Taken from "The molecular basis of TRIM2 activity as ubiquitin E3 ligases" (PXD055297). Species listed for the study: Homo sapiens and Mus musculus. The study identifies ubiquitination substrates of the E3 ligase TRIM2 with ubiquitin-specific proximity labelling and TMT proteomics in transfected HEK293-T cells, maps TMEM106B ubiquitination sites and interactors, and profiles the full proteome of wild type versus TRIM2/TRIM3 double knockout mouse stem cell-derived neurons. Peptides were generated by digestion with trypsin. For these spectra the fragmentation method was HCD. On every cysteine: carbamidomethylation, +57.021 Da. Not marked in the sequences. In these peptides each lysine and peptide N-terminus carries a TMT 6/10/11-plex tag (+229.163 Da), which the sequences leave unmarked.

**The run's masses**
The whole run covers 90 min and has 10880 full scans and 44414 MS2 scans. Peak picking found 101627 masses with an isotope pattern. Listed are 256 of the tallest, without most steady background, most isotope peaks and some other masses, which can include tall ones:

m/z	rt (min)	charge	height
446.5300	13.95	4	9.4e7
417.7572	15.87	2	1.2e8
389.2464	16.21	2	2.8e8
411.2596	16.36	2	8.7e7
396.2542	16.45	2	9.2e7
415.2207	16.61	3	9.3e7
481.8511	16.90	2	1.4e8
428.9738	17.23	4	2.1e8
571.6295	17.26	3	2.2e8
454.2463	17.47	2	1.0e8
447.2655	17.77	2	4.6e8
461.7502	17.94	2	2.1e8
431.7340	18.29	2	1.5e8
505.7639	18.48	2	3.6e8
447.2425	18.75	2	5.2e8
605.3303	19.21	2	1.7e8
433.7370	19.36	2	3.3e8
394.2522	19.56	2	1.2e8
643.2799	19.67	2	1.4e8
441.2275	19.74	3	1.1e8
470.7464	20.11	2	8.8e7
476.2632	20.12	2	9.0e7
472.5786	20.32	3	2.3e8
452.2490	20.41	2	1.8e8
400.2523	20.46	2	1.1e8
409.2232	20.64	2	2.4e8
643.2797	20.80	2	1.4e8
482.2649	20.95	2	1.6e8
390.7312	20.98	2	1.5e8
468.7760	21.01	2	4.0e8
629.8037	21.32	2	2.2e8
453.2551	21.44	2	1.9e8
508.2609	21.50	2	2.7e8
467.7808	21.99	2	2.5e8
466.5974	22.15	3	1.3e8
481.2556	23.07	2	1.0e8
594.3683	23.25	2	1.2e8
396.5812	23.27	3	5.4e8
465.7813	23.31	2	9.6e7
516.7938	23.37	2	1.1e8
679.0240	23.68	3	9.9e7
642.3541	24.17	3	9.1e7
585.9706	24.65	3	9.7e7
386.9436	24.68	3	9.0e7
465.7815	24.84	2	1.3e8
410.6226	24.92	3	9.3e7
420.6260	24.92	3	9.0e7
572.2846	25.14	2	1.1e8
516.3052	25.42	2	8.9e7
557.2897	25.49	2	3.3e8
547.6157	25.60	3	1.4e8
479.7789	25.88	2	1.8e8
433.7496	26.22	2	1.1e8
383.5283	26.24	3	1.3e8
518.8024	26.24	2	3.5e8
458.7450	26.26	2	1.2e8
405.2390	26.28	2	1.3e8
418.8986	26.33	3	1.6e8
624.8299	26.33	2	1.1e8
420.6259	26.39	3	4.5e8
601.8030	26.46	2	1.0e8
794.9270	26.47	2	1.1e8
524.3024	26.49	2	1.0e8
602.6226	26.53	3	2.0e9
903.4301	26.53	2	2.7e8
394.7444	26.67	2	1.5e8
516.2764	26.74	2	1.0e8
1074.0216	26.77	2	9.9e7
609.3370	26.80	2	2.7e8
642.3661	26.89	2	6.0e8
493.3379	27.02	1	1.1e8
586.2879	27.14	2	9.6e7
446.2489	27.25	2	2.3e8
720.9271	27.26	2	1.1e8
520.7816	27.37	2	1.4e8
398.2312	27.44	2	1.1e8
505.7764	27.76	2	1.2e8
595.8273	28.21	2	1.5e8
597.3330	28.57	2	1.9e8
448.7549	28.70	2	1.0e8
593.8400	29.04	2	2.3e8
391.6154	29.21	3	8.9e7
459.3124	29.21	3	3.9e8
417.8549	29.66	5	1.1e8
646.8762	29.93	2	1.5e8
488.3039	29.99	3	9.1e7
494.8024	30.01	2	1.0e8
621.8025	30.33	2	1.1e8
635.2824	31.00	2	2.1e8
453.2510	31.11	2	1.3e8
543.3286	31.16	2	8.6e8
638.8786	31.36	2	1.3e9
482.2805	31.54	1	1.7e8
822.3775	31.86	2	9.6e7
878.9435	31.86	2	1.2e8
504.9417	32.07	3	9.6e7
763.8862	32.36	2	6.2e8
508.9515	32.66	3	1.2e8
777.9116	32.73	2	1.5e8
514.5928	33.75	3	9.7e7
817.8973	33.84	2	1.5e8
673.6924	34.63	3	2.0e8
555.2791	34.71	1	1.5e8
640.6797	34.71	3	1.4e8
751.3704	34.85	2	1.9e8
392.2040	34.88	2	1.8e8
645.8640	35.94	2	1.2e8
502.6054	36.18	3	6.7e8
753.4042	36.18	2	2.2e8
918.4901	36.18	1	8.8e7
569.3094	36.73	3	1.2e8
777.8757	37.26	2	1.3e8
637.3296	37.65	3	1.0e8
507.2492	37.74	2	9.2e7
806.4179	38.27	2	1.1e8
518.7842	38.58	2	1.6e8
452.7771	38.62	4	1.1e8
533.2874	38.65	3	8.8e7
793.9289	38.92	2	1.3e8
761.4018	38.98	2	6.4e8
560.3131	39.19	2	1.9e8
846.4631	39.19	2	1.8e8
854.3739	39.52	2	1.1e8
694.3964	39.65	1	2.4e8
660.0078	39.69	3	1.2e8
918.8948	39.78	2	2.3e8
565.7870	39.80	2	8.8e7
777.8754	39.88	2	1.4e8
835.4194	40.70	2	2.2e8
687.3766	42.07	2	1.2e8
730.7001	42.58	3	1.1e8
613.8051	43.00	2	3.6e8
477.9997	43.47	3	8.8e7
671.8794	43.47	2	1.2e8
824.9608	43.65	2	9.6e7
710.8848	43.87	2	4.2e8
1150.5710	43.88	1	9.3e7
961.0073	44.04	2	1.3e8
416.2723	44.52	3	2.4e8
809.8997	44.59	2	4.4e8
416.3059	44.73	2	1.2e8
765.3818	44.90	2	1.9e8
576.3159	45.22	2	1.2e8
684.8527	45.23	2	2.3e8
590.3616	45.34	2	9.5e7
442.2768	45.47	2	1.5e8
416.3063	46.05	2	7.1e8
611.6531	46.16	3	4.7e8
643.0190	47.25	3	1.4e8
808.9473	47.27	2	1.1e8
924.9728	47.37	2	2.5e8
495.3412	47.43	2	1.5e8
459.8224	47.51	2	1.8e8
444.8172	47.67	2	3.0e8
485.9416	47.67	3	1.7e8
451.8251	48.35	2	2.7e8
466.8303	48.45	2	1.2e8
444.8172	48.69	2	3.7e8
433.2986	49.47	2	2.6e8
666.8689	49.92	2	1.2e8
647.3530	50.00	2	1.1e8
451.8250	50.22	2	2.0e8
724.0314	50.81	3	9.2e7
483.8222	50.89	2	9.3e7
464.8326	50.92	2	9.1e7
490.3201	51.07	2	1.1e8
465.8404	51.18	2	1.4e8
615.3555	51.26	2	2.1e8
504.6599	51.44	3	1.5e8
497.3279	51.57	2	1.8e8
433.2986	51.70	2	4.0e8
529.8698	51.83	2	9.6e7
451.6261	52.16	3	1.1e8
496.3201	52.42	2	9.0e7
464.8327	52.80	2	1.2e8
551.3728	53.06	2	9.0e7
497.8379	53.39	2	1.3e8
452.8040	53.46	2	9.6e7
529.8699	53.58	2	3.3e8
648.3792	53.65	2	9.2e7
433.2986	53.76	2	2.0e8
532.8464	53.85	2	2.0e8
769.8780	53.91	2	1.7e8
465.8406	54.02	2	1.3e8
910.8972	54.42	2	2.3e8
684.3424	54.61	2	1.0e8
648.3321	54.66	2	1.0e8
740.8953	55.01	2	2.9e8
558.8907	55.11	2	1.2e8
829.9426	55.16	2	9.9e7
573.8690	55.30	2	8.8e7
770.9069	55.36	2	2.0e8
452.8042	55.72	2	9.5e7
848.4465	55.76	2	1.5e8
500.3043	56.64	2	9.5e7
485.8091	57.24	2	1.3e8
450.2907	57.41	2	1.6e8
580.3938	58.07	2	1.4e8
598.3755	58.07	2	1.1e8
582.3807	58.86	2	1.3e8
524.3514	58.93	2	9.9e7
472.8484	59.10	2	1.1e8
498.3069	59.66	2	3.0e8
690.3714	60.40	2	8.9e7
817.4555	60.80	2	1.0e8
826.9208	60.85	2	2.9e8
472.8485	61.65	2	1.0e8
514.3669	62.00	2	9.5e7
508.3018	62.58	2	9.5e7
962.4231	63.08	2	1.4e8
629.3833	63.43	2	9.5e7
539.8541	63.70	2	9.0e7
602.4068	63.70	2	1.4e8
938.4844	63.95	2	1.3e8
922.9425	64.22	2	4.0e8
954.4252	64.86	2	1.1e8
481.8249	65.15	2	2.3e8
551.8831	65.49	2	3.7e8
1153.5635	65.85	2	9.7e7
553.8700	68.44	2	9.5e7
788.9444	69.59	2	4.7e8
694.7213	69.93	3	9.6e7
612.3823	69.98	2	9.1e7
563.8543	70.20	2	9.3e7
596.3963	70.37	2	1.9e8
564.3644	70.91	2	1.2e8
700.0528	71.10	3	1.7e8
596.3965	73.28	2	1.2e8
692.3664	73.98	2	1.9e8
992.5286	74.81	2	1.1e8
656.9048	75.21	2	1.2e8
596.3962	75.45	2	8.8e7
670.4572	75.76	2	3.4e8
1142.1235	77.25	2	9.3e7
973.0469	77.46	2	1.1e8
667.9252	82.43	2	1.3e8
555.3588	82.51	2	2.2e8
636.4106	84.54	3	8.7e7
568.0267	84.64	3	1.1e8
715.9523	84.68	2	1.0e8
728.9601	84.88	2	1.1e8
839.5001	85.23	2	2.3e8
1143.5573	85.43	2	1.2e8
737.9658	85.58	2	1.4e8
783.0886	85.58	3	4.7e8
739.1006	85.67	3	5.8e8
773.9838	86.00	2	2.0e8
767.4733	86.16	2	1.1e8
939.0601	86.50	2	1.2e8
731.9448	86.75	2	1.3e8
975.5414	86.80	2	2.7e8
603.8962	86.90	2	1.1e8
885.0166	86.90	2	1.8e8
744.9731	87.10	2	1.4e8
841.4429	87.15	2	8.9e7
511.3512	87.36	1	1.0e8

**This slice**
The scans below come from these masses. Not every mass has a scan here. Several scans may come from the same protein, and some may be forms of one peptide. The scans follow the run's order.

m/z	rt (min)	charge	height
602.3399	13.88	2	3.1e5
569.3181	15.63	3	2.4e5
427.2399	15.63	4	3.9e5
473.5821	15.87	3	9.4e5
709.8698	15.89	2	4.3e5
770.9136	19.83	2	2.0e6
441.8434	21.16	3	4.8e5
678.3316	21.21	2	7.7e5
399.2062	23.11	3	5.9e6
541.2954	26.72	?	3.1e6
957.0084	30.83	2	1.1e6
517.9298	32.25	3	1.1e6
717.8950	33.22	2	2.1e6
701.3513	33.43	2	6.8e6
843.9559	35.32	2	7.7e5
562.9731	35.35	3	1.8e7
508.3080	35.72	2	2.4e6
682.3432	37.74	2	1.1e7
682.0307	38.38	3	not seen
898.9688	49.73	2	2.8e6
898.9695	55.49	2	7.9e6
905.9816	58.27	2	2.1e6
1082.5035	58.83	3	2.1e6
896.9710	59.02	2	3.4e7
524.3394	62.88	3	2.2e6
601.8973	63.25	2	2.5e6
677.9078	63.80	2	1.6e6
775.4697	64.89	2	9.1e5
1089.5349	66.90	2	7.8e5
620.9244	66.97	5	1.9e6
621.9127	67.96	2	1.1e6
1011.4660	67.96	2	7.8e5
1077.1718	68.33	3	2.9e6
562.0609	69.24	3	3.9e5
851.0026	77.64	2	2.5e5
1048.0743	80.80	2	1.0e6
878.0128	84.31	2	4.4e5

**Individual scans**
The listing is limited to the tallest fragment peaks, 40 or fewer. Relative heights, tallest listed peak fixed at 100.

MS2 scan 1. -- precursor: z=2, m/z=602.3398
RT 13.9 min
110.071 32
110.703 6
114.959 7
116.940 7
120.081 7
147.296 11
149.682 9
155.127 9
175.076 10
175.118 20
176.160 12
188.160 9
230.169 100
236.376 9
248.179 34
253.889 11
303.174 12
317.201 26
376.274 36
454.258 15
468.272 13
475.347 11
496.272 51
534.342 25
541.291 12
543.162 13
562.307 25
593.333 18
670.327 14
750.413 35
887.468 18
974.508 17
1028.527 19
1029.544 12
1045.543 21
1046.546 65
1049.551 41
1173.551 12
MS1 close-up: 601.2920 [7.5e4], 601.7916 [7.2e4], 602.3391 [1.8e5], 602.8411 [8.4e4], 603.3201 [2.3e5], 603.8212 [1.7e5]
Putative peptide: SHSESAK
P(correct): 50%
Runners-up: other (50%)
Source protein: EF-hand calcium-binding domain-containing protein 14 (Efcab14, Q8BGQ6), if the peptide is right
Peaks accounted for: y1 at 376.274; y3 at 534.342; y5 at 750.413; y6 at 887.468; b1 at 317.201; b2 at 454.258; b3 at 541.291; b4 at 670.327; prec-18^2+ at 593.333; immonium H at 110.071; tag ion at 230.169

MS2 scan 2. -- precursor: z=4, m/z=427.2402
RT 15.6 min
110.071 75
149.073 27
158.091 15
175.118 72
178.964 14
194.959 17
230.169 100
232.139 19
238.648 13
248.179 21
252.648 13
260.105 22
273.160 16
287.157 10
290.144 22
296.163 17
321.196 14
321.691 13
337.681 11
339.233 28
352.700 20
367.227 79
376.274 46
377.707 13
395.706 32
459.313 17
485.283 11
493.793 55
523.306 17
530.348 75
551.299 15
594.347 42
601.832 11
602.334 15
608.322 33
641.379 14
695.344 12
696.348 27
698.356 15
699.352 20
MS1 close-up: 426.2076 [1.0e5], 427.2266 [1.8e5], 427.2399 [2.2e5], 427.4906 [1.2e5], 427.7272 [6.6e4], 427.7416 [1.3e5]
Putative peptide: HHSEPLKEDR
P(correct): 98%
Source protein: Folliculin-interacting protein 1 (Fnip1, Q68FD7)
Peaks accounted for: y1 at 175.118; y2 at 290.144; y6^2+ at 493.793; y8^2+ at 601.832; b1 at 367.227; b2^2+ at 252.648; b3^2+ at 296.163; y1-17 at 158.091; y6-17^2+ at 485.283; b3-18^2+ at 287.157; a1 at 339.233; internal-KED at 602.334; immonium H at 110.071; tag ion at 230.169

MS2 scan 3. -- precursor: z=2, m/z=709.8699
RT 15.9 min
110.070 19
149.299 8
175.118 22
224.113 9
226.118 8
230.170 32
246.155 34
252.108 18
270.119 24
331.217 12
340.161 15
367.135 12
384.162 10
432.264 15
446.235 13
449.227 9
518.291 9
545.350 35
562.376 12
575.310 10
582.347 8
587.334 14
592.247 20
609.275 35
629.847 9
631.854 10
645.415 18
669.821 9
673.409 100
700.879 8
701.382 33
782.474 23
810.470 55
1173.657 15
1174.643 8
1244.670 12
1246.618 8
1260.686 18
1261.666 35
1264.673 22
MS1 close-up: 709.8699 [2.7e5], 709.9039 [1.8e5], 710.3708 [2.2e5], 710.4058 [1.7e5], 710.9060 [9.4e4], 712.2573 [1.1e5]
Putative peptide: TTLQHPQNHN
P(correct): 99%
Source protein: PHD finger protein 21B (Phf21b, Q8C966)
Peaks accounted for: y2 at 270.119; y3 at 384.162; y5 at 609.275; b1 at 331.217; b2 at 432.264; b3 at 545.350; b4 at 673.409; b5 at 810.470; b7^2+ at 518.291; b8^2+ at 575.310; y2-18 at 252.108; y3-17 at 367.135; y5-17 at 592.247; a4 at 645.415; a5 at 782.474; internal-PQ at 226.118; internal-PQN at 340.161; immonium H at 110.070; tag ion at 230.170

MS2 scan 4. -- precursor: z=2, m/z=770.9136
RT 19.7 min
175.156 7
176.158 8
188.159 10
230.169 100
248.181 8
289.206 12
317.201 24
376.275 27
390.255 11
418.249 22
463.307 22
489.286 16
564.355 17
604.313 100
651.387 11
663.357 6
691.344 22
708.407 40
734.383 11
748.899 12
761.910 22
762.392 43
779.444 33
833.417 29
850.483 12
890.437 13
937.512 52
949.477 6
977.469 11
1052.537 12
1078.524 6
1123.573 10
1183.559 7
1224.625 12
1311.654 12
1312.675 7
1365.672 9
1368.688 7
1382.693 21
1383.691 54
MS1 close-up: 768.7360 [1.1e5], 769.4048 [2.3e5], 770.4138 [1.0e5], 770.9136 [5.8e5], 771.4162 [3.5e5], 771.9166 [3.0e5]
Putative peptide: STADSAAGSTSK
P(correct): 99%
Source protein: Girdin (Ccdc88a, Q5SNZ0)
Peaks accounted for: y1 at 376.275; y2 at 463.307; y3 at 564.355; y4 at 651.387; y5 at 708.407; y6 at 779.444; y7 at 850.483; y8 at 937.512; y9 at 1052.537; y10 at 1123.573; y11 at 1224.625; b1 at 317.201; b2 at 418.249; b3 at 489.286; b4 at 604.313; b5 at 691.344; b7 at 833.417; b8 at 890.437; b9 at 977.469; b10 at 1078.524; a1 at 289.206; a2 at 390.255; a9 at 949.477; prec-18^2+ at 761.910; tag ion at 230.169

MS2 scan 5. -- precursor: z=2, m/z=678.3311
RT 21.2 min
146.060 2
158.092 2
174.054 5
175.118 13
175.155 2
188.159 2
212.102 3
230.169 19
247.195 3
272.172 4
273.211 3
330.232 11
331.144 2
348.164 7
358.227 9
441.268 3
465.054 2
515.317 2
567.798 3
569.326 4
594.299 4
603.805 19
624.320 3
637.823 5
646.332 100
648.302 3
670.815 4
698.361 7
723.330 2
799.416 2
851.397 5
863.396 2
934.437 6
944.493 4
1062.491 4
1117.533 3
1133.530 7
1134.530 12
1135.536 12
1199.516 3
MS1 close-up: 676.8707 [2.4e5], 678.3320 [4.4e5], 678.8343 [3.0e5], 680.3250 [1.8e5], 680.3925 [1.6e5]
Putative peptide: QM[+15.9949]QETQW[+3.9949]R
P(correct): 90%
Source protein: Torsin-3A (Tor3a, Q9ER38)
Peaks accounted for: y1 at 175.118; y4 at 594.299; y5 at 723.330; y6 at 851.397; b1 at 358.227; b5 at 863.396; y1-17 at 158.092; y2-17 at 348.164; y7-64 at 934.437; b3-64 at 569.326; b4-64 at 698.361; b5-64 at 799.416; a1 at 330.232; prec-64^2+ at 646.332; tag ion at 230.169

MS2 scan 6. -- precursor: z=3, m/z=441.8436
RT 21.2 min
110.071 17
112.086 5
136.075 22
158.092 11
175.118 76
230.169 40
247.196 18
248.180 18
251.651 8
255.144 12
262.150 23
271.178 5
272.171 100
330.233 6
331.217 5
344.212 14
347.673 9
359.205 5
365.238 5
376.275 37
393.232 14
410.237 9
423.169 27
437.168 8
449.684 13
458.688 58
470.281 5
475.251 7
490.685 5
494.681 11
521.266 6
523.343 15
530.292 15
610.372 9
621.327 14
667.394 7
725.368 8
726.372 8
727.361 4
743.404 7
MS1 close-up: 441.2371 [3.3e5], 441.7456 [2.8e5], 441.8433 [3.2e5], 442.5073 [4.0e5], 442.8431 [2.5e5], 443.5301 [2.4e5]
Putative peptide: unknown

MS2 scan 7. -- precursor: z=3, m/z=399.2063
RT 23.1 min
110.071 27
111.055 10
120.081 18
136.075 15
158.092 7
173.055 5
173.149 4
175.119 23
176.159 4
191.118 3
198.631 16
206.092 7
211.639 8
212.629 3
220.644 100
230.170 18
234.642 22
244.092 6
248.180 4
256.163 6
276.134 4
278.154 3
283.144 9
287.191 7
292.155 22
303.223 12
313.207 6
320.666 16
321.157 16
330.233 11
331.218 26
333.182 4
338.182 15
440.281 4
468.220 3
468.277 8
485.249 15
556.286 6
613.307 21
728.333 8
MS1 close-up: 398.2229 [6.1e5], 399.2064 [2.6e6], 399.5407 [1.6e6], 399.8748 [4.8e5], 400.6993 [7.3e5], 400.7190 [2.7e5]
Putative peptide: THDGAFYR
P(correct): 99%
Source protein: Serine/threonine-protein kinase mTOR (Mtor, Q9JLN9)
Peaks accounted for: y1 at 175.119; y2 at 338.182; y3 at 485.249; y4 at 556.286; y5 at 613.307; y6 at 728.333; b1 at 331.218; b2 at 468.277; b2^2+ at 234.642; b3^2+ at 292.155; b4^2+ at 320.666; y1-17 at 158.092; y2-17 at 321.157; y3-17 at 468.220; a1 at 303.223; a2 at 440.281; internal-DG at 173.055; internal-DGA at 244.092; internal-GAF at 276.134; immonium H at 110.071; immonium F at 120.081; immonium Y at 136.075; tag ion at 230.170

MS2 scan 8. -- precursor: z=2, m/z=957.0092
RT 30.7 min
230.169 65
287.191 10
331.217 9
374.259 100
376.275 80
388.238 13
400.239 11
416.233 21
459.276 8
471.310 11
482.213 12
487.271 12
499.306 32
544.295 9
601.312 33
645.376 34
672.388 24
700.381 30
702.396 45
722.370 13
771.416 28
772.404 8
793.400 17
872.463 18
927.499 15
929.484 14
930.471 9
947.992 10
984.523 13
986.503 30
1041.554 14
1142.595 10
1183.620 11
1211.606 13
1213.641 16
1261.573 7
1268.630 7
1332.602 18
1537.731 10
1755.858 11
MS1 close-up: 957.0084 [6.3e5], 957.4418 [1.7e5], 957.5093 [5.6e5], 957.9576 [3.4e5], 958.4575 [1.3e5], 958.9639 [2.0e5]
Putative peptide: GEAGGVATGGPQGPGDK
P(correct): 99%
Source protein: Zinc finger protein 513 (Znf513, Q6PD29)
Peaks accounted for: y1 at 376.275; y4 at 645.376; y5 at 702.396; y7 at 927.499; y8 at 984.523; y9 at 1041.554; y10 at 1142.595; y11 at 1213.641; b1 at 287.191; b2 at 416.233; b3 at 487.271; b4 at 544.295; b5 at 601.312; b6 at 700.381; b7 at 771.416; b8 at 872.463; b9 at 929.484; b10 at 986.503; b12 at 1211.606; b13 at 1268.630; b16 at 1537.731; a2 at 388.238; a3 at 459.276; a6 at 672.388; a12 at 1183.620; prec-18^2+ at 947.992; tag ion at 230.169

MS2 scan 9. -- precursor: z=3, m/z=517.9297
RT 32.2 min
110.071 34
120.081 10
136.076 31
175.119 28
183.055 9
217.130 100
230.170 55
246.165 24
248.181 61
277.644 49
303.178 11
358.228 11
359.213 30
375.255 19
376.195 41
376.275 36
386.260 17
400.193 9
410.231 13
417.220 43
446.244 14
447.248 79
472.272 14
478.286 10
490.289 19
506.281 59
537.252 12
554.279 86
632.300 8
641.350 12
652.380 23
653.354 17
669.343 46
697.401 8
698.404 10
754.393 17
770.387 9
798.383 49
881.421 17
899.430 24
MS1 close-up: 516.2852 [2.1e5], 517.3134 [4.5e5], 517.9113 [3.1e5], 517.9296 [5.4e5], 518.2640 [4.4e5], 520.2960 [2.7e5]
Putative peptide: EFYETVHNQR
P(correct): 99%
Source protein: Cell division control protein 45 homolog (Cdc45, Q9Z1X9)
Peaks accounted for: y1 at 175.119; y2 at 303.178; y3 at 417.220; y4 at 554.279; y4^2+ at 277.644; y5 at 653.354; y6 at 754.393; b1 at 359.213; b2 at 506.281; b3 at 669.343; b4 at 798.383; b5 at 899.430; y3-17 at 400.193; y4-17 at 537.252; b5-18 at 881.421; a2 at 478.286; a3 at 641.350; a4 at 770.387; immonium H at 110.071; immonium F at 120.081; immonium Y at 136.076; tag ion at 230.170

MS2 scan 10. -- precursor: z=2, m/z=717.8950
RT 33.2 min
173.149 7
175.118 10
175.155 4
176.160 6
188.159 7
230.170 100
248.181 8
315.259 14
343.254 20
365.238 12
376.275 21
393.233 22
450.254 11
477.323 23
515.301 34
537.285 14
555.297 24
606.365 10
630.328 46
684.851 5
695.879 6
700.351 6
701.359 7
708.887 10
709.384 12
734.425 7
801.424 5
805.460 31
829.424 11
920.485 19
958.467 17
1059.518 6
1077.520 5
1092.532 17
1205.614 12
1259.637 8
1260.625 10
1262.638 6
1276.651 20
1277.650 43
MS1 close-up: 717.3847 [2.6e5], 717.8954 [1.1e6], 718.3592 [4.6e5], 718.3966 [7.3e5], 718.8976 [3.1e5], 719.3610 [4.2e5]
Putative peptide: LGDDAQETK
P(correct): 99%
Source protein: SEC14 domain and spectrin repeat-containing protein 1 (Sestd1, Q80UK0)
Peaks accounted for: y1 at 376.275; y2 at 477.323; y3 at 606.365; y4 at 734.425; y5 at 805.460; y6 at 920.485; y8 at 1092.532; b1 at 343.254; b3 at 515.301; b4 at 630.328; b5 at 701.359; b6 at 829.424; b7 at 958.467; b8 at 1059.518; a1 at 315.259; a6 at 801.424; prec-18^2+ at 708.887; prec-17^2+ at 709.384; tag ion at 230.170

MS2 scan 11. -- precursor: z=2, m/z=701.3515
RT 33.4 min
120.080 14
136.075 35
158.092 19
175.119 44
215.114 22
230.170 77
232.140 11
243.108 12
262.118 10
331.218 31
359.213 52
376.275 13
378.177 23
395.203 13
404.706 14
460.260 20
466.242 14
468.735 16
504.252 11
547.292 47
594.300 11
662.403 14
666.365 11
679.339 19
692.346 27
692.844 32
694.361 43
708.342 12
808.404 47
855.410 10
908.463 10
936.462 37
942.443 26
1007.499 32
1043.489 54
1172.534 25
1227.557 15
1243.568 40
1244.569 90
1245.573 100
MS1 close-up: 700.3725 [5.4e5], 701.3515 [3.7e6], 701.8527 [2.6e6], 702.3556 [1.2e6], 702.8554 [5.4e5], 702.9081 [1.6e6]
Putative peptide: ETSFNQAYGR
P(correct): 99%
Source protein: Serine/threonine-protein kinase mTOR (Mtor, Q9JLN9)
Peaks accounted for: y1 at 175.119; y2 at 232.140; y3 at 395.203; y4 at 466.242; y5 at 594.300; y6 at 708.342; y7 at 855.410; y8 at 942.443; y9 at 1043.489; b1 at 359.213; b2 at 460.260; b3 at 547.292; b4 at 694.361; b5 at 808.404; b6 at 936.462; b7 at 1007.499; y1-17 at 158.092; y2-17 at 215.114; y3-17 at 378.177; a1 at 331.218; a4 at 666.365; a6 at 908.463; prec-18^2+ at 692.346; prec-17^2+ at 692.844; internal-NQ at 243.108; internal-FN at 262.118; immonium F at 120.080; immonium Y at 136.075; tag ion at 230.170

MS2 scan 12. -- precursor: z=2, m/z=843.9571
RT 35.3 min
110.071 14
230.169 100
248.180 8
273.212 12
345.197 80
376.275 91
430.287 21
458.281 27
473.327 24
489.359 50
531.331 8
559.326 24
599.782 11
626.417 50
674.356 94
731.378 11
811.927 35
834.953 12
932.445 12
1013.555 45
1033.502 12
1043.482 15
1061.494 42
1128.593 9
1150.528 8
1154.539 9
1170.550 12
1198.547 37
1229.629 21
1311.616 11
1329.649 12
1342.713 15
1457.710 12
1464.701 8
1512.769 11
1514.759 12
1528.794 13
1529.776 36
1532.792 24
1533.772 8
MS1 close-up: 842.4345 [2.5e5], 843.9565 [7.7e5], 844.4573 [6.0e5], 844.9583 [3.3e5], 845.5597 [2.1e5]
Putative peptide: DITDGNSEHLK
P(correct): 99%
Source protein: Vesicular integral-membrane protein VIP36 (Lman2, Q9DBH5)
Peaks accounted for: y1 at 376.275; y2 at 489.359; y3 at 626.417; y7 at 1013.555; y8 at 1128.593; y9 at 1229.629; y10 at 1342.713; b1 at 345.197; b2 at 458.281; b3 at 559.326; b4 at 674.356; b5 at 731.378; b7 at 932.445; b8 at 1061.494; b9 at 1198.547; b9^2+ at 599.782; b8-18 at 1043.482; a2 at 430.287; a3 at 531.331; a8 at 1033.502; a9 at 1170.550; prec-18^2+ at 834.953; immonium H at 110.071; tag ion at 230.169

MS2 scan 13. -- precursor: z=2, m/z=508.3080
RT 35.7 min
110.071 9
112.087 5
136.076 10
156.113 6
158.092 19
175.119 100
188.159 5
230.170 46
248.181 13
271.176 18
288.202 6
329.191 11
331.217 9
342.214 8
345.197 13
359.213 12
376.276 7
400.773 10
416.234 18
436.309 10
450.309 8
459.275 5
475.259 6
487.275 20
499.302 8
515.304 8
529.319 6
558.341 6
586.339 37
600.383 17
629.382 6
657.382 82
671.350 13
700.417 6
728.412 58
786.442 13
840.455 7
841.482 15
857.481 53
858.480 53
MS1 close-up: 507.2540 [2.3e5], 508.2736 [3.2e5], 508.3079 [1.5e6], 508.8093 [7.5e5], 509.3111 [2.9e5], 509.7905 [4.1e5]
Putative peptide: EGAVAALR
P(correct): 99%
Source protein: Serine/threonine-protein kinase mTOR (Mtor, Q9JLN9)
Peaks accounted for: y1 at 175.119; y2 at 288.202; y6 at 600.383; b1 at 359.213; b2 at 416.234; b3 at 487.275; b4 at 586.339; b5 at 657.382; b6 at 728.412; y1-17 at 158.092; y2-17 at 271.176; y3-17 at 342.214; a1 at 331.217; a3 at 459.275; a4 at 558.341; a5 at 629.382; a6 at 700.417; prec-18^2+ at 499.302; immonium R-17 at 112.087; tag ion at 230.170

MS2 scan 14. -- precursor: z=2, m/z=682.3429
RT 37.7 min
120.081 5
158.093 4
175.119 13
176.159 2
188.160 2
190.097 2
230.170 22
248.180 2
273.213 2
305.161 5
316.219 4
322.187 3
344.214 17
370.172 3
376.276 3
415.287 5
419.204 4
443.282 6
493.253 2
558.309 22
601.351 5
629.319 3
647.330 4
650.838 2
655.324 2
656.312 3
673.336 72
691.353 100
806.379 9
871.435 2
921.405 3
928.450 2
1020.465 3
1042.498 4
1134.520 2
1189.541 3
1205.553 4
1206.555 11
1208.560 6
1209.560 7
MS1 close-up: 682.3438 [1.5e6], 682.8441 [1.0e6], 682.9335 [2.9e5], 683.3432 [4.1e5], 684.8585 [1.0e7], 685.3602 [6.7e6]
Putative peptide: NVDDPTGNFR
P(correct): 99%
Source protein: Vesicular integral-membrane protein VIP36 (Lman2, Q9DBH5)
Peaks accounted for: y1 at 175.119; y2 at 322.187; y4 at 493.253; y6 at 691.353; y7 at 806.379; y8 at 921.405; y9 at 1020.465; b1 at 344.214; b2 at 443.282; b3 at 558.309; b4 at 673.336; b6 at 871.435; b7 at 928.450; b8 at 1042.498; y1-17 at 158.093; y2-17 at 305.161; y3-17 at 419.204; b4-18 at 655.324; b4-17 at 656.312; a1 at 316.219; a2 at 415.287; internal-PTGN at 370.172; immonium F at 120.081; tag ion at 230.170

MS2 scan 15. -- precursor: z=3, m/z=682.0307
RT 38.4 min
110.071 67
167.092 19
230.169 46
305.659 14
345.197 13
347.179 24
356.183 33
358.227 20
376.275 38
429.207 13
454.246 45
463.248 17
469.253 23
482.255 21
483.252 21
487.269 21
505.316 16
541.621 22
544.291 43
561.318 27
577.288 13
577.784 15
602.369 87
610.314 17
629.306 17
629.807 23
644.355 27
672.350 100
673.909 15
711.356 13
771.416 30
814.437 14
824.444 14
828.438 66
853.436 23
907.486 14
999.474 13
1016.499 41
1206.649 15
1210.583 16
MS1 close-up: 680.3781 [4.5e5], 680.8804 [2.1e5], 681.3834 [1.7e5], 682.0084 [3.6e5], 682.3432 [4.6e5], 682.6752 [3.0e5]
Putative peptide: DHQTITIQEM[+15.9949]PEK
P(correct): 99%
Source protein: DNA replication licensing factor MCM3 (Mcm3, P25206)
Peaks accounted for: y1 at 376.275; y2 at 505.316; y3 at 602.369; b1 at 345.197; b2 at 482.255; b3 at 610.314; b3^2+ at 305.659; b4 at 711.356; b4^2+ at 356.183; b5 at 824.444; b6^2+ at 463.248; b4-18^2+ at 347.179; b6-18 at 907.486; b6-18^2+ at 454.246; immonium H at 110.071; tag ion at 230.169

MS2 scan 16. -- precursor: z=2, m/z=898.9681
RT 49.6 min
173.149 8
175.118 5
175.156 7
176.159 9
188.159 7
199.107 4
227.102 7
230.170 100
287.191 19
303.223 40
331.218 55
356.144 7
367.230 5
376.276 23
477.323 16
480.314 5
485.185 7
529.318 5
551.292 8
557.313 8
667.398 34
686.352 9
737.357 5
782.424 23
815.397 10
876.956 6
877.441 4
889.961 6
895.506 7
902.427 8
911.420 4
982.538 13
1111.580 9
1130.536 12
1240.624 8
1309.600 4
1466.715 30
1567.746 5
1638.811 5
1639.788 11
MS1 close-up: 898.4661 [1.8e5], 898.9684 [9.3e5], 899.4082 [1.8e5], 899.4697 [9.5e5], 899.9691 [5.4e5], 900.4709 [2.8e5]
Putative peptide: TPEEESIDW[+3.9949]TK
P(correct): 90%
Source protein: Vesicular integral-membrane protein VIP36 (Lman2, Q9DBH5)
Peaks accounted for: y1 at 376.276; y2 at 477.323; y3 at 667.398; y4 at 782.424; y5 at 895.506; y6 at 982.538; y7 at 1111.580; y8 at 1240.624; y10 at 1466.715; b1 at 331.218; b3 at 557.313; b4 at 686.352; b5 at 815.397; b6 at 902.427; b8 at 1130.536; a1 at 303.223; a3 at 529.318; prec-18^2+ at 889.961; internal-PE-28 at 199.107; internal-PE at 227.102; internal-PEE at 356.144; internal-PEEE at 485.185; tag ion at 230.170

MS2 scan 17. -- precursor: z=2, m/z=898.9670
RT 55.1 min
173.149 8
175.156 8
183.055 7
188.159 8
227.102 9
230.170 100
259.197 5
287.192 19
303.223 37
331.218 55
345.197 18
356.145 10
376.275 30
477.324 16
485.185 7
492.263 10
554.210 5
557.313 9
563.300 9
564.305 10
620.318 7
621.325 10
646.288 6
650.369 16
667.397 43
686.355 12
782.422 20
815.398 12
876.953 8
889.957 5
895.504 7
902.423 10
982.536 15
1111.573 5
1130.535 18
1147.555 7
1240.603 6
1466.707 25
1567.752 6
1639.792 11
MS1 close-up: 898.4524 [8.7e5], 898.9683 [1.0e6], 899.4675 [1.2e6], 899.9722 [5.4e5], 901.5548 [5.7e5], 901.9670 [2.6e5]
Same precursor as scan 16, but 5 min later. Recurring here: that scan's y2, y3, y4, y5, y6, y7, y8 and y10.
Putative peptide: TPEEESIDW[+3.9949]TK
P(correct): 90%
Source protein: Vesicular integral-membrane protein VIP36 (Lman2, Q9DBH5)
Peaks accounted for: y1 at 376.275; y2 at 477.324; y3 at 667.397; y4 at 782.422; y5 at 895.504; y6 at 982.536; y7 at 1111.573; y8 at 1240.603; y10 at 1466.707; b1 at 331.218; b3 at 557.313; b4 at 686.355; b5 at 815.398; b6 at 902.423; b8 at 1130.535; y3-17 at 650.369; a1 at 303.223; prec-18^2+ at 889.957; internal-PE at 227.102; internal-PEE at 356.145; internal-PEEE at 485.185; tag ion at 230.170

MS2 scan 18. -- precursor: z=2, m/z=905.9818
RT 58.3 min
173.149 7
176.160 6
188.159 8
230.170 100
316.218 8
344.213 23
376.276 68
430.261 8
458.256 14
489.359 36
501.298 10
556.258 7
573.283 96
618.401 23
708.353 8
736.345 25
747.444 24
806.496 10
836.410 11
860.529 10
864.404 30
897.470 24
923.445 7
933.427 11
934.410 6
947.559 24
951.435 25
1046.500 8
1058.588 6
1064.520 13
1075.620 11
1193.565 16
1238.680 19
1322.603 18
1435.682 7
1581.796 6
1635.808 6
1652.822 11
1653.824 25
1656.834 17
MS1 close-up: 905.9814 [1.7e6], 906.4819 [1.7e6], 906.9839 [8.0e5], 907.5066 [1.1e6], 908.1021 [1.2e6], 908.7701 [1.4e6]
Putative peptide: NNDYQSIEELK
P(correct): 99%
Source protein: Bromodomain-containing protein 7 (Brd7, O88665)
Peaks accounted for: y1 at 376.276; y2 at 489.359; y3 at 618.401; y4 at 747.444; y5 at 860.529; y6 at 947.559; y7 at 1075.620; y8 at 1238.680; b1 at 344.213; b2 at 458.256; b3 at 573.283; b4 at 736.345; b5 at 864.404; b6 at 951.435; b7 at 1064.520; b8 at 1193.565; b9 at 1322.603; b10 at 1435.682; y7-17 at 1058.588; b3-17 at 556.258; b6-18 at 933.427; b6-17 at 934.410; b7-18 at 1046.500; a1 at 316.218; a2 at 430.261; a4 at 708.353; a5 at 836.410; a6 at 923.445; prec-17^2+ at 897.470; tag ion at 230.170

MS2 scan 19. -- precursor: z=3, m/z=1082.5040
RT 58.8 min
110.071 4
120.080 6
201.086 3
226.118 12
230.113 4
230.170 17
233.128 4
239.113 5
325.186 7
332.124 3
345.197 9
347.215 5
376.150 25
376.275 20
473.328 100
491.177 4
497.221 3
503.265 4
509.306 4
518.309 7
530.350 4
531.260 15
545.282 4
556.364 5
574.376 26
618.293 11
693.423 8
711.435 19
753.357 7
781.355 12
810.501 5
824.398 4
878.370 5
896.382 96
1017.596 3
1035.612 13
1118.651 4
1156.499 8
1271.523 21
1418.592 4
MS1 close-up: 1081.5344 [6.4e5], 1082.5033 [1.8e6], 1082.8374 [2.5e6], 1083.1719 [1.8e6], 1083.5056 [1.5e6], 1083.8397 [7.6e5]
Putative peptide: DGESYDPYDFSEAETQM[+15.9949]PQVHTPK
P(correct): 99%
Source protein: DNA replication licensing factor MCM3 (Mcm3, P25206)
Peaks accounted for: y1 at 376.275; y2 at 473.328; y3 at 574.376; y4 at 711.435; y5 at 810.501; y7 at 1035.612; y7^2+ at 518.309; b1 at 345.197; b3 at 531.260; b4 at 618.293; b5 at 781.355; b6 at 896.382; b8 at 1156.499; b9 at 1271.523; b10 at 1418.592; y3-18 at 556.364; y4-18 at 693.423; y4-18^2+ at 347.215; y7-18 at 1017.596; y7-18^2+ at 509.306; y8-64 at 1118.651; b6-18 at 878.370; a3 at 503.265; a5 at 753.357; internal-EA at 201.086; internal-PQ at 226.118; internal-TQ at 230.113; internal-HT at 239.113; internal-PQV at 325.186; internal-YDP at 376.150; internal-DPYD at 491.177; immonium H at 110.071; immonium F at 120.080; tag ion at 230.170

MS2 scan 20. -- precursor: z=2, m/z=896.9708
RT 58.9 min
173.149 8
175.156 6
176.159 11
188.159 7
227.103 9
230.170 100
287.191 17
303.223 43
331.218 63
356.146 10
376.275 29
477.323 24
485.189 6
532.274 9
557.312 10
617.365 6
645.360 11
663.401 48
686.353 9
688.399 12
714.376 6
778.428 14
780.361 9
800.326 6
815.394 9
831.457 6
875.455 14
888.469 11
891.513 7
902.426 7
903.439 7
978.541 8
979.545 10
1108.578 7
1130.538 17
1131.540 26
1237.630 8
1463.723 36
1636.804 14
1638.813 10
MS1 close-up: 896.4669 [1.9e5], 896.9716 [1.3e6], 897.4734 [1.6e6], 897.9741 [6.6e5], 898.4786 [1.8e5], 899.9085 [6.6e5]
Against scan 17, the neutral mass is about 3.99 Da lighter. Recurring here: scan 17's b1, b3, b4, b5, b6, b8, y1 and y2. Shifted by that mass: scan 17's y3 to 663.401, y4 to 778.428, y5 to 891.513, y6 to 978.541.
Putative peptide: TPEEESIDWTK
P(correct): 99%
Source protein: Vesicular integral-membrane protein VIP36 (Lman2, Q9DBH5)
Peaks accounted for: y1 at 376.275; y2 at 477.323; y3 at 663.401; y4 at 778.428; y5 at 891.513; y6 at 978.541; b1 at 331.218; b3 at 557.312; b4 at 686.353; b5 at 815.394; b6 at 902.426; b8 at 1130.538; a1 at 303.223; internal-PE at 227.103; internal-PEE at 356.146; internal-PEEE at 485.189; tag ion at 230.170; y6 13C at 979.545

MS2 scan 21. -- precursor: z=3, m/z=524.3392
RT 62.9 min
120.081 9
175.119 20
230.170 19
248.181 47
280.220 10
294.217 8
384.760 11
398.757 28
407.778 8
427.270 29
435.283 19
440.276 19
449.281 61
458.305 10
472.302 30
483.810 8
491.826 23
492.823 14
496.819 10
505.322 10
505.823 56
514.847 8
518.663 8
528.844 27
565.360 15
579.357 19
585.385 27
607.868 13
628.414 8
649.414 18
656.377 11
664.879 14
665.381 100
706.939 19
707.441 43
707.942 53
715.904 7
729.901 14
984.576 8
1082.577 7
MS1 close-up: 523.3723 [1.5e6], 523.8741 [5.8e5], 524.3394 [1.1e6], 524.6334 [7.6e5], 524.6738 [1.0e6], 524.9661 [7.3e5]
Putative peptide: KLNEILQVR
P(correct): 99%
Source protein: Eukaryotic translation initiation factor 3 subunit C (Eif3c, Q8R1B4)
Peaks accounted for: y1 at 175.119; y5 at 628.414; y8 at 984.576; b1^2+ at 294.217; b3^2+ at 407.778; b4^2+ at 472.302; b5^2+ at 528.844; b6^2+ at 585.385; b7^2+ at 649.414; prec-17^3+ at 518.663; tag ion at 230.170

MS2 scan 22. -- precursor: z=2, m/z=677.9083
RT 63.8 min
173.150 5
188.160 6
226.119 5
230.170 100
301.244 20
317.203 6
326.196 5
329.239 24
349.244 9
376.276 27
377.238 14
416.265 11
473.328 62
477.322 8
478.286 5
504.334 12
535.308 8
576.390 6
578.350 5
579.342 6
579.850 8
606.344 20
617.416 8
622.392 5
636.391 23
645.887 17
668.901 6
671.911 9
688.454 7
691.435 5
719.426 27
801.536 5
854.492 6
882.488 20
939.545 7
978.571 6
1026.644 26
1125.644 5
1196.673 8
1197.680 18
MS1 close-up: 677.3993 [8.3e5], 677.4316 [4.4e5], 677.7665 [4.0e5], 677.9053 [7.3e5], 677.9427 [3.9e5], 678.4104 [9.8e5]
Putative peptide: FTGALYPK
P(correct): 99%
Source protein: Inactive dipeptidyl peptidase 10 (DPP10, Q8N608, Homo sapiens)
Peaks accounted for: y1 at 376.276; y2 at 473.328; y3 at 636.391; b1 at 377.238; b2 at 478.286; b3 at 535.308; b4 at 606.344; b5 at 719.426; b6 at 882.488; a1 at 349.244; a4 at 578.350; a5 at 691.435; a6 at 854.492; prec-18^2+ at 668.901; tag ion at 230.170

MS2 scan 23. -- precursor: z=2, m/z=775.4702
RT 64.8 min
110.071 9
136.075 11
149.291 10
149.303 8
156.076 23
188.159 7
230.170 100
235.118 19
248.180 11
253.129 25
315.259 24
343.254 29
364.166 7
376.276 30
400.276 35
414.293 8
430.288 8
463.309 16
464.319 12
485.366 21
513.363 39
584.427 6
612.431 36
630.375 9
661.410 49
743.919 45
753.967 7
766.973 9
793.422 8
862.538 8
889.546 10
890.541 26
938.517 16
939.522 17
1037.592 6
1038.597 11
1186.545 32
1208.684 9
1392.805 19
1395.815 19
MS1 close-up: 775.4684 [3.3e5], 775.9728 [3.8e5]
Putative peptide: LGIVYNPTSK
P(correct): 99%
Source protein: UDP-glucose:glycoprotein glucosyltransferase 1 (Uggt2, E9Q4X2)
Peaks accounted for: y1 at 376.276; y2 at 463.309; y4 at 661.410; y6 at 938.517; y7 at 1037.592; b1 at 343.254; b2 at 400.276; b3 at 513.363; b4 at 612.431; b6 at 889.546; a1 at 315.259; a3 at 485.366; immonium Y at 136.075; tag ion at 230.170; y6 13C at 939.522

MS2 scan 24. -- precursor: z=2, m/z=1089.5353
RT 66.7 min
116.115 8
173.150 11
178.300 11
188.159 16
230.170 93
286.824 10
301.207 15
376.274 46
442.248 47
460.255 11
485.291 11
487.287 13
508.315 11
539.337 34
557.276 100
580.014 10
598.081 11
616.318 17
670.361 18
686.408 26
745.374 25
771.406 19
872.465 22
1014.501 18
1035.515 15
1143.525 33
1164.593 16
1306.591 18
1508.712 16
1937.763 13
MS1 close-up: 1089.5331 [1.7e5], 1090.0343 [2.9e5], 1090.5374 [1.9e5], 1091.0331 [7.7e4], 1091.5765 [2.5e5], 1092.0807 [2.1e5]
Putative peptide: PDDITNEEYGEFYK
P(correct): 99%
Source protein: Heat shock protein HSP 90-alpha (Hsp90aa1, P07901)
Peaks accounted for: y1 at 376.274; y2 at 539.337; y3 at 686.408; y5 at 872.465; y6 at 1035.515; y7 at 1164.593; y10 at 1508.712; b2 at 442.248; b3 at 557.276; b4 at 670.361; b5 at 771.406; b7 at 1014.501; b8 at 1143.525; b9 at 1306.591; tag ion at 230.170

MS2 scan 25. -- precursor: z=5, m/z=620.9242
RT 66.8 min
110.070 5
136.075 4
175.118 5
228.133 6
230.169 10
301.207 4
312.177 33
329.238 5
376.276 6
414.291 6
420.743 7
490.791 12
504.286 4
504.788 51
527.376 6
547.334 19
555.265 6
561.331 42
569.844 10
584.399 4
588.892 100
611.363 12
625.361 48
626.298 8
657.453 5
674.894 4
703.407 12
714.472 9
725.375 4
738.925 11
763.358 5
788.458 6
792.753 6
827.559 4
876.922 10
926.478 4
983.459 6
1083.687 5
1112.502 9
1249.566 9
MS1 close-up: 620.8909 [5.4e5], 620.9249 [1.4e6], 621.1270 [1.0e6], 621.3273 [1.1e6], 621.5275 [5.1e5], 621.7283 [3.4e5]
Putative peptide: EERPVPALQVGAVYLHEEEVAQDHR
P(correct): 99%
Source protein: Thioredoxin domain-containing protein 15 (Txndc15, Q6P6J9)
Peaks accounted for: y1 at 175.118; y2 at 312.177; y4 at 555.265; y5 at 626.298; y6 at 725.375; y8 at 983.459; y9 at 1112.502; y10 at 1249.566; y12^2+ at 763.358; y15^2+ at 876.922; b5^2+ at 420.743; b7^2+ at 504.788; b8^2+ at 561.331; b9^2+ at 625.361; b10^2+ at 674.894; b11^2+ at 703.407; b12^2+ at 738.925; b13^2+ at 788.458; b19^3+ at 792.753; internal-QV at 228.133; immonium H at 110.070; immonium Y at 136.075; tag ion at 230.169
Probably co-isolated: ALLGPALK (2+), giving y1 at 376.276; b2 at 414.291; b3 at 527.376; b4 at 584.399; y4 at 657.453; y5 at 714.472; y6 at 827.559

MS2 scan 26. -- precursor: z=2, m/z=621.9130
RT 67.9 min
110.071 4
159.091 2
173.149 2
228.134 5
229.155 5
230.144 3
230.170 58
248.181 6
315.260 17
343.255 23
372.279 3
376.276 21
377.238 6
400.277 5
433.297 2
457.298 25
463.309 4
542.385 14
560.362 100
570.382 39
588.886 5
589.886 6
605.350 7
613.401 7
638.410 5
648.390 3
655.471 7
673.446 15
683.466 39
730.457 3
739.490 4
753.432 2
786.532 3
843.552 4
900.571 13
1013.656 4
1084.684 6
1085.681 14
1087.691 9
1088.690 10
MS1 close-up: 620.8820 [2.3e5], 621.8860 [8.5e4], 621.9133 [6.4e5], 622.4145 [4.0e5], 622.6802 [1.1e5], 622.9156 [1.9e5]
Putative peptide: INLIPSK
P(correct): 90%
Source protein: Heat shock protein HSP 90-alpha (Hsp90aa1, P07901) (or a close relative)
Peaks accounted for: y1 at 376.276; y2 at 463.309; y3 at 560.362; y4 at 673.446; y5 at 786.532; y6 at 900.571; b1 at 343.255; b2 at 457.298; b3 at 570.382; b4 at 683.466; a1 at 315.260; a3 at 542.385; a4 at 655.471; prec-17^2+ at 613.401; internal-NL at 228.134; tag ion at 230.170

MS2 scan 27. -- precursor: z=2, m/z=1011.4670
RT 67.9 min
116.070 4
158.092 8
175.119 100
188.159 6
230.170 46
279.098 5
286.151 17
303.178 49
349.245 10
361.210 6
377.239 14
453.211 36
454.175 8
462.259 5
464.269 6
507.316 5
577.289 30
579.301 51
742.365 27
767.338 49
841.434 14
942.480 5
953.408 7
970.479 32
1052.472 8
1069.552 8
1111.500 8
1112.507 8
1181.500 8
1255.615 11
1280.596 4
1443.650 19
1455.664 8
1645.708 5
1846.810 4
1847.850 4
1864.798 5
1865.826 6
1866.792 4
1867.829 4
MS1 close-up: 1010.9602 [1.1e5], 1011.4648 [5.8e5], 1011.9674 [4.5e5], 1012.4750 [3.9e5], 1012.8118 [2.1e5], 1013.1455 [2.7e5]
Putative peptide: FSDYVEVADAQDYDR
P(correct): 99%
Source protein: Phosphatase and actin regulator 1 (Phactr1, Q2M3X8)
Peaks accounted for: y1 at 175.119; y3 at 453.211; y6 at 767.338; y8 at 953.408; y9 at 1052.472; y10 at 1181.500; y11 at 1280.596; y12 at 1443.650; y14 at 1645.708; b1 at 377.239; b2 at 464.269; b3 at 579.301; b4 at 742.365; b5 at 841.434; b6 at 970.479; b7 at 1069.552; b9 at 1255.615; b14 at 1847.850; y1-17 at 158.092; a1 at 349.245; a6 at 942.480; internal-DY at 279.098; tag ion at 230.170

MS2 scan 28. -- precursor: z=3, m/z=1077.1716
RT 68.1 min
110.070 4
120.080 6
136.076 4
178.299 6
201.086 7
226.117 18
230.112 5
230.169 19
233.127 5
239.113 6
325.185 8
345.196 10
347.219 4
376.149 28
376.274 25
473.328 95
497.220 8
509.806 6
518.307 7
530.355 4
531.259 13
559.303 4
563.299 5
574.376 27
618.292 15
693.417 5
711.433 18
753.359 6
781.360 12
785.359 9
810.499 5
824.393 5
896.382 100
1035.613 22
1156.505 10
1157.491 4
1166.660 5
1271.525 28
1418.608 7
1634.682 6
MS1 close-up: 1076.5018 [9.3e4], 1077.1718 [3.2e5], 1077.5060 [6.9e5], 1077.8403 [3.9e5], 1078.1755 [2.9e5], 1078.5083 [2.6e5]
Against scan 19, the neutral mass is about 16.00 Da lighter. Shared peaks include that scan's b10, y1, y2, y3, y4, y5, y7 and y7^2+.
Putative peptide: DGESYDPYDFSEAETQMPQVHTPK
P(correct): 99%
Source protein: DNA replication licensing factor MCM3 (Mcm3, P25206)
Peaks accounted for: y1 at 376.274; y2 at 473.328; y3 at 574.376; y4 at 711.433; y5 at 810.499; y7 at 1035.613; y7^2+ at 518.307; y8 at 1166.660; b1 at 345.196; b3 at 531.259; b4 at 618.292; b5 at 781.360; b6 at 896.382; b8 at 1156.505; b9 at 1271.525; b10 at 1418.608; b12 at 1634.682; y4-18 at 693.417; y4-18^2+ at 347.219; a5 at 753.359; internal-EA at 201.086; internal-PQ at 226.117; internal-TQ at 230.112; internal-HT at 239.113; internal-PQV at 325.185; internal-YDP at 376.149; immonium H at 110.070; immonium F at 120.080; immonium Y at 136.076; tag ion at 230.169

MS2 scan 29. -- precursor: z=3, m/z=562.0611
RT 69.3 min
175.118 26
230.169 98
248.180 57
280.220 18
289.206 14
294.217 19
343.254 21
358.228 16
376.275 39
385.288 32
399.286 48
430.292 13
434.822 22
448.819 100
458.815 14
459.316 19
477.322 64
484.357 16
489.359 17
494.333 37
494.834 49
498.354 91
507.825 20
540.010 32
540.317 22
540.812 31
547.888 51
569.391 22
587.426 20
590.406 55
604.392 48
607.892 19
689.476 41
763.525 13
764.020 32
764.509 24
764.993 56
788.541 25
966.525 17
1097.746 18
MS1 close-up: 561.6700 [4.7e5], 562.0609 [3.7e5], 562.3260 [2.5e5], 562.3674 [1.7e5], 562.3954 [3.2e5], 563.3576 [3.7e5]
Putative peptide: KPIVVVLTK
P(correct): 99%
Source protein: Rho GTPase-activating protein 35 (Arhgap35, Q91YM2)
Peaks accounted for: y1 at 376.275; y2 at 477.322; y3 at 590.406; y4 at 689.476; y5 at 788.541; y8 at 1097.746; b1 at 587.426; b1^2+ at 294.217; b3^2+ at 399.286; b4^2+ at 448.819; b5^2+ at 498.354; b6^2+ at 547.888; y2-18 at 459.316; tag ion at 230.169

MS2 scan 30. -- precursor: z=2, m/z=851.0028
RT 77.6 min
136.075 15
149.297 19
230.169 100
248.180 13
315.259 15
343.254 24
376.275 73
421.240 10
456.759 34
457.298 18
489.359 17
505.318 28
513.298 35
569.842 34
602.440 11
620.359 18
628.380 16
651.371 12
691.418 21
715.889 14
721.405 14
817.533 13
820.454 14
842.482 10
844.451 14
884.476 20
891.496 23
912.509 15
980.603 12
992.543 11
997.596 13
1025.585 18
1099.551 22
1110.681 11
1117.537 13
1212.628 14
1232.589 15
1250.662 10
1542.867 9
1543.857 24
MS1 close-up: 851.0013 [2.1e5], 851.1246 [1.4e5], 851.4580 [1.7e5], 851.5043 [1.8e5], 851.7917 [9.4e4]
Putative peptide: LNYTYSQLLK
P(correct): 99%
Source protein: Girdin (Ccdc88a, Q5SNZ0)
Peaks accounted for: y1 at 376.275; y2 at 489.359; y3 at 602.440; y5 at 817.533; y6 at 980.603; b1 at 343.254; b2 at 457.298; b3 at 620.359; b4 at 721.405; b5 at 884.476; b7 at 1099.551; b8 at 1212.628; a1 at 315.259; prec-17^2+ at 842.482; immonium Y at 136.075; tag ion at 230.169

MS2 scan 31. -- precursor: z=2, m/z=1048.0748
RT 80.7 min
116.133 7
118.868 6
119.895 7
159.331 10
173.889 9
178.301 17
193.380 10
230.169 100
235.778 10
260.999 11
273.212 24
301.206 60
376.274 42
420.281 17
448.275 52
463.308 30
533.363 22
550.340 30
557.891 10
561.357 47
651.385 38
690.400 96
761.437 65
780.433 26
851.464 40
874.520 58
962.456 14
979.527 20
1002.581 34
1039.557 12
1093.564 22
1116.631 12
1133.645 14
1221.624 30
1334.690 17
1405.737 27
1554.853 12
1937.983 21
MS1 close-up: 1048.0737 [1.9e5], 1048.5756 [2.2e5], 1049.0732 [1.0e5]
Putative peptide: AFLEALQNQAETSSK
P(correct): 99%
Source protein: Heat shock protein 75 kDa, mitochondrial (Trap1, Q9CQN1)
Peaks accounted for: y1 at 376.274; y2 at 463.308; y3 at 550.340; y4 at 651.385; y5 at 780.433; y6 at 851.464; y7 at 979.527; y8 at 1093.564; y9 at 1221.624; y11 at 1405.737; b1 at 301.206; b2 at 448.275; b3 at 561.357; b4 at 690.400; b5 at 761.437; b6 at 874.520; b7 at 1002.581; b8 at 1116.631; a1 at 273.212; a2 at 420.281; a3 at 533.363; prec-17^2+ at 1039.557; tag ion at 230.169

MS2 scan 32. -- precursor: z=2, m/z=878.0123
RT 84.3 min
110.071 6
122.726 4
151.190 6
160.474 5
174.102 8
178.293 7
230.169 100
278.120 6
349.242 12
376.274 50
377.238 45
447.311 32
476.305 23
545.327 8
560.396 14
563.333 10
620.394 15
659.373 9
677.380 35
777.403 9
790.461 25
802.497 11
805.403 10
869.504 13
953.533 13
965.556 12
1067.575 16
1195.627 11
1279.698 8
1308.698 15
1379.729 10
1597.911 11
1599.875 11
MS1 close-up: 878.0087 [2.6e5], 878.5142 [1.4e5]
Putative peptide: FVSNLYNQLAK
P(correct): 99%
Source protein: Rho GTPase-activating protein 35 (Arhgap35, Q91YM2)
Peaks accounted for: y1 at 376.274; y2 at 447.311; y3 at 560.396; y5 at 802.497; y6 at 965.556; y9 at 1279.698; b1 at 377.238; b2 at 476.305; b3 at 563.333; b4 at 677.380; b5 at 790.461; b6 at 953.533; b7 at 1067.575; b8 at 1195.627; b9 at 1308.698; b10 at 1379.729; b3-18 at 545.327; b4-18 at 659.373; a1 at 349.242; prec-17^2+ at 869.504; tag ion at 230.169

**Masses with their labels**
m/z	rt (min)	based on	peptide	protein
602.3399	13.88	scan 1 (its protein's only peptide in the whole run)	SHSESAK (only a guess)	Efcab14, if the peptide is right (rests on one peptide)
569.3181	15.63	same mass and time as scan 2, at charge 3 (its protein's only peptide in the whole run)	HHSEPLKEDR	Fnip1 (rests on one peptide)
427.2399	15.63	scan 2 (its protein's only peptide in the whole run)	HHSEPLKEDR	Fnip1 (rests on one peptide)
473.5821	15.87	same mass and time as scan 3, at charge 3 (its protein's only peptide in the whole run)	TTLQHPQNHN	Phf21b (rests on one peptide)
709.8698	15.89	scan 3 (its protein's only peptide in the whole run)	TTLQHPQNHN	Phf21b (rests on one peptide)
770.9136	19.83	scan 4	STADSAAGSTSK	Ccdc88a
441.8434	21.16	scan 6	not assigned	-
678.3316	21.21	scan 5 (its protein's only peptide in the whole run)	QM[+15.9949]QETQW[+3.9949]R	Tor3a (rests on one peptide)
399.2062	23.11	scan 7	THDGAFYR	Mtor
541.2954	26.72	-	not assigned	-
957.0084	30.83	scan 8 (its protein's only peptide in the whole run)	GEAGGVATGGPQGPGDK	Znf513 (rests on one peptide)
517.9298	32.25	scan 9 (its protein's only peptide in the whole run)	EFYETVHNQR	Cdc45 (rests on one peptide)
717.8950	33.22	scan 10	LGDDAQETK	Sestd1
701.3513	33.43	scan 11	ETSFNQAYGR	Mtor
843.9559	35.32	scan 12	DITDGNSEHLK	Lman2
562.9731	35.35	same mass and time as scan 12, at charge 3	DITDGNSEHLK	Lman2
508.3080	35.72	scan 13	EGAVAALR	Mtor
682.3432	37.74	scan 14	NVDDPTGNFR	Lman2
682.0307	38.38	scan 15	DHQTITIQEM[+15.9949]PEK	Mcm3
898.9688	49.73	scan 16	TPEEESIDW[+3.9949]TK	Lman2
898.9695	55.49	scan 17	TPEEESIDW[+3.9949]TK	Lman2
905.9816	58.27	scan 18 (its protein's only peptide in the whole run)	NNDYQSIEELK	Brd7 (rests on one peptide)
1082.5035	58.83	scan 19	DGESYDPYDFSEAETQM[+15.9949]PQVHTPK	Mcm3
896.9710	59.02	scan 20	TPEEESIDWTK	Lman2
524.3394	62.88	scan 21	KLNEILQVR	Eif3c
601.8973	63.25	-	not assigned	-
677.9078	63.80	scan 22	FTGALYPK	DPP10
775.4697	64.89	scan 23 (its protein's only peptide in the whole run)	LGIVYNPTSK	Uggt2 (rests on one peptide)
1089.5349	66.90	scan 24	PDDITNEEYGEFYK	Hsp90aa1
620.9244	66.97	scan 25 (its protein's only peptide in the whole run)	EERPVPALQVGAVYLHEEEVAQDHR	Txndc15 (rests on one peptide)
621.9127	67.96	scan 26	INLIPSK	Hsp90aa1 (or a close relative)
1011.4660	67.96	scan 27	FSDYVEVADAQDYDR	Phactr1
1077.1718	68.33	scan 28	DGESYDPYDFSEAETQMPQVHTPK	Mcm3
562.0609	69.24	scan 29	KPIVVVLTK	Arhgap35
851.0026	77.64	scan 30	LNYTYSQLLK	Ccdc88a
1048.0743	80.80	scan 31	AFLEALQNQAETSSK	Trap1
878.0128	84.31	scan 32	FVSNLYNQLAK	Arhgap35

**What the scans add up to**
- Scans 4 and 30: 2 peptides of Girdin (Ccdc88a, Q5SNZ0). These scans cover residues 481-492 and 1250-1259 of its 1873 residues.
- Scans 7, 11 and 13: 3 peptides of Serine/threonine-protein kinase mTOR (Mtor, Q9JLN9). These scans cover residues 207-214, 1540-1547 and 2067-2076 of its 2549 residues.
- Scans 12, 14, 16, 17 and 20: 3 peptides of Vesicular integral-membrane protein VIP36 (Lman2, Q9DBH5). These scans cover residues 47-57, 283-293 and 307-316 of its 358 residues.
- Scans 15, 19 and 28: 2 peptides of DNA replication licensing factor MCM3 (Mcm3, P25206). These scans cover residues 195-207 and 698-721 of its 812 residues.
- Scans 24 and 26: 2 peptides of Heat shock protein HSP 90-alpha (Hsp90aa1, P07901). These scans cover residues 78-84 and 302-315 of its 733 residues. 1 of the peptides could also come from a close relative.
- Scans 29 and 32: 2 peptides of Rho GTPase-activating protein 35 (Arhgap35, Q91YM2). These scans cover residues 180-190 and 193-201 of its 1499 residues.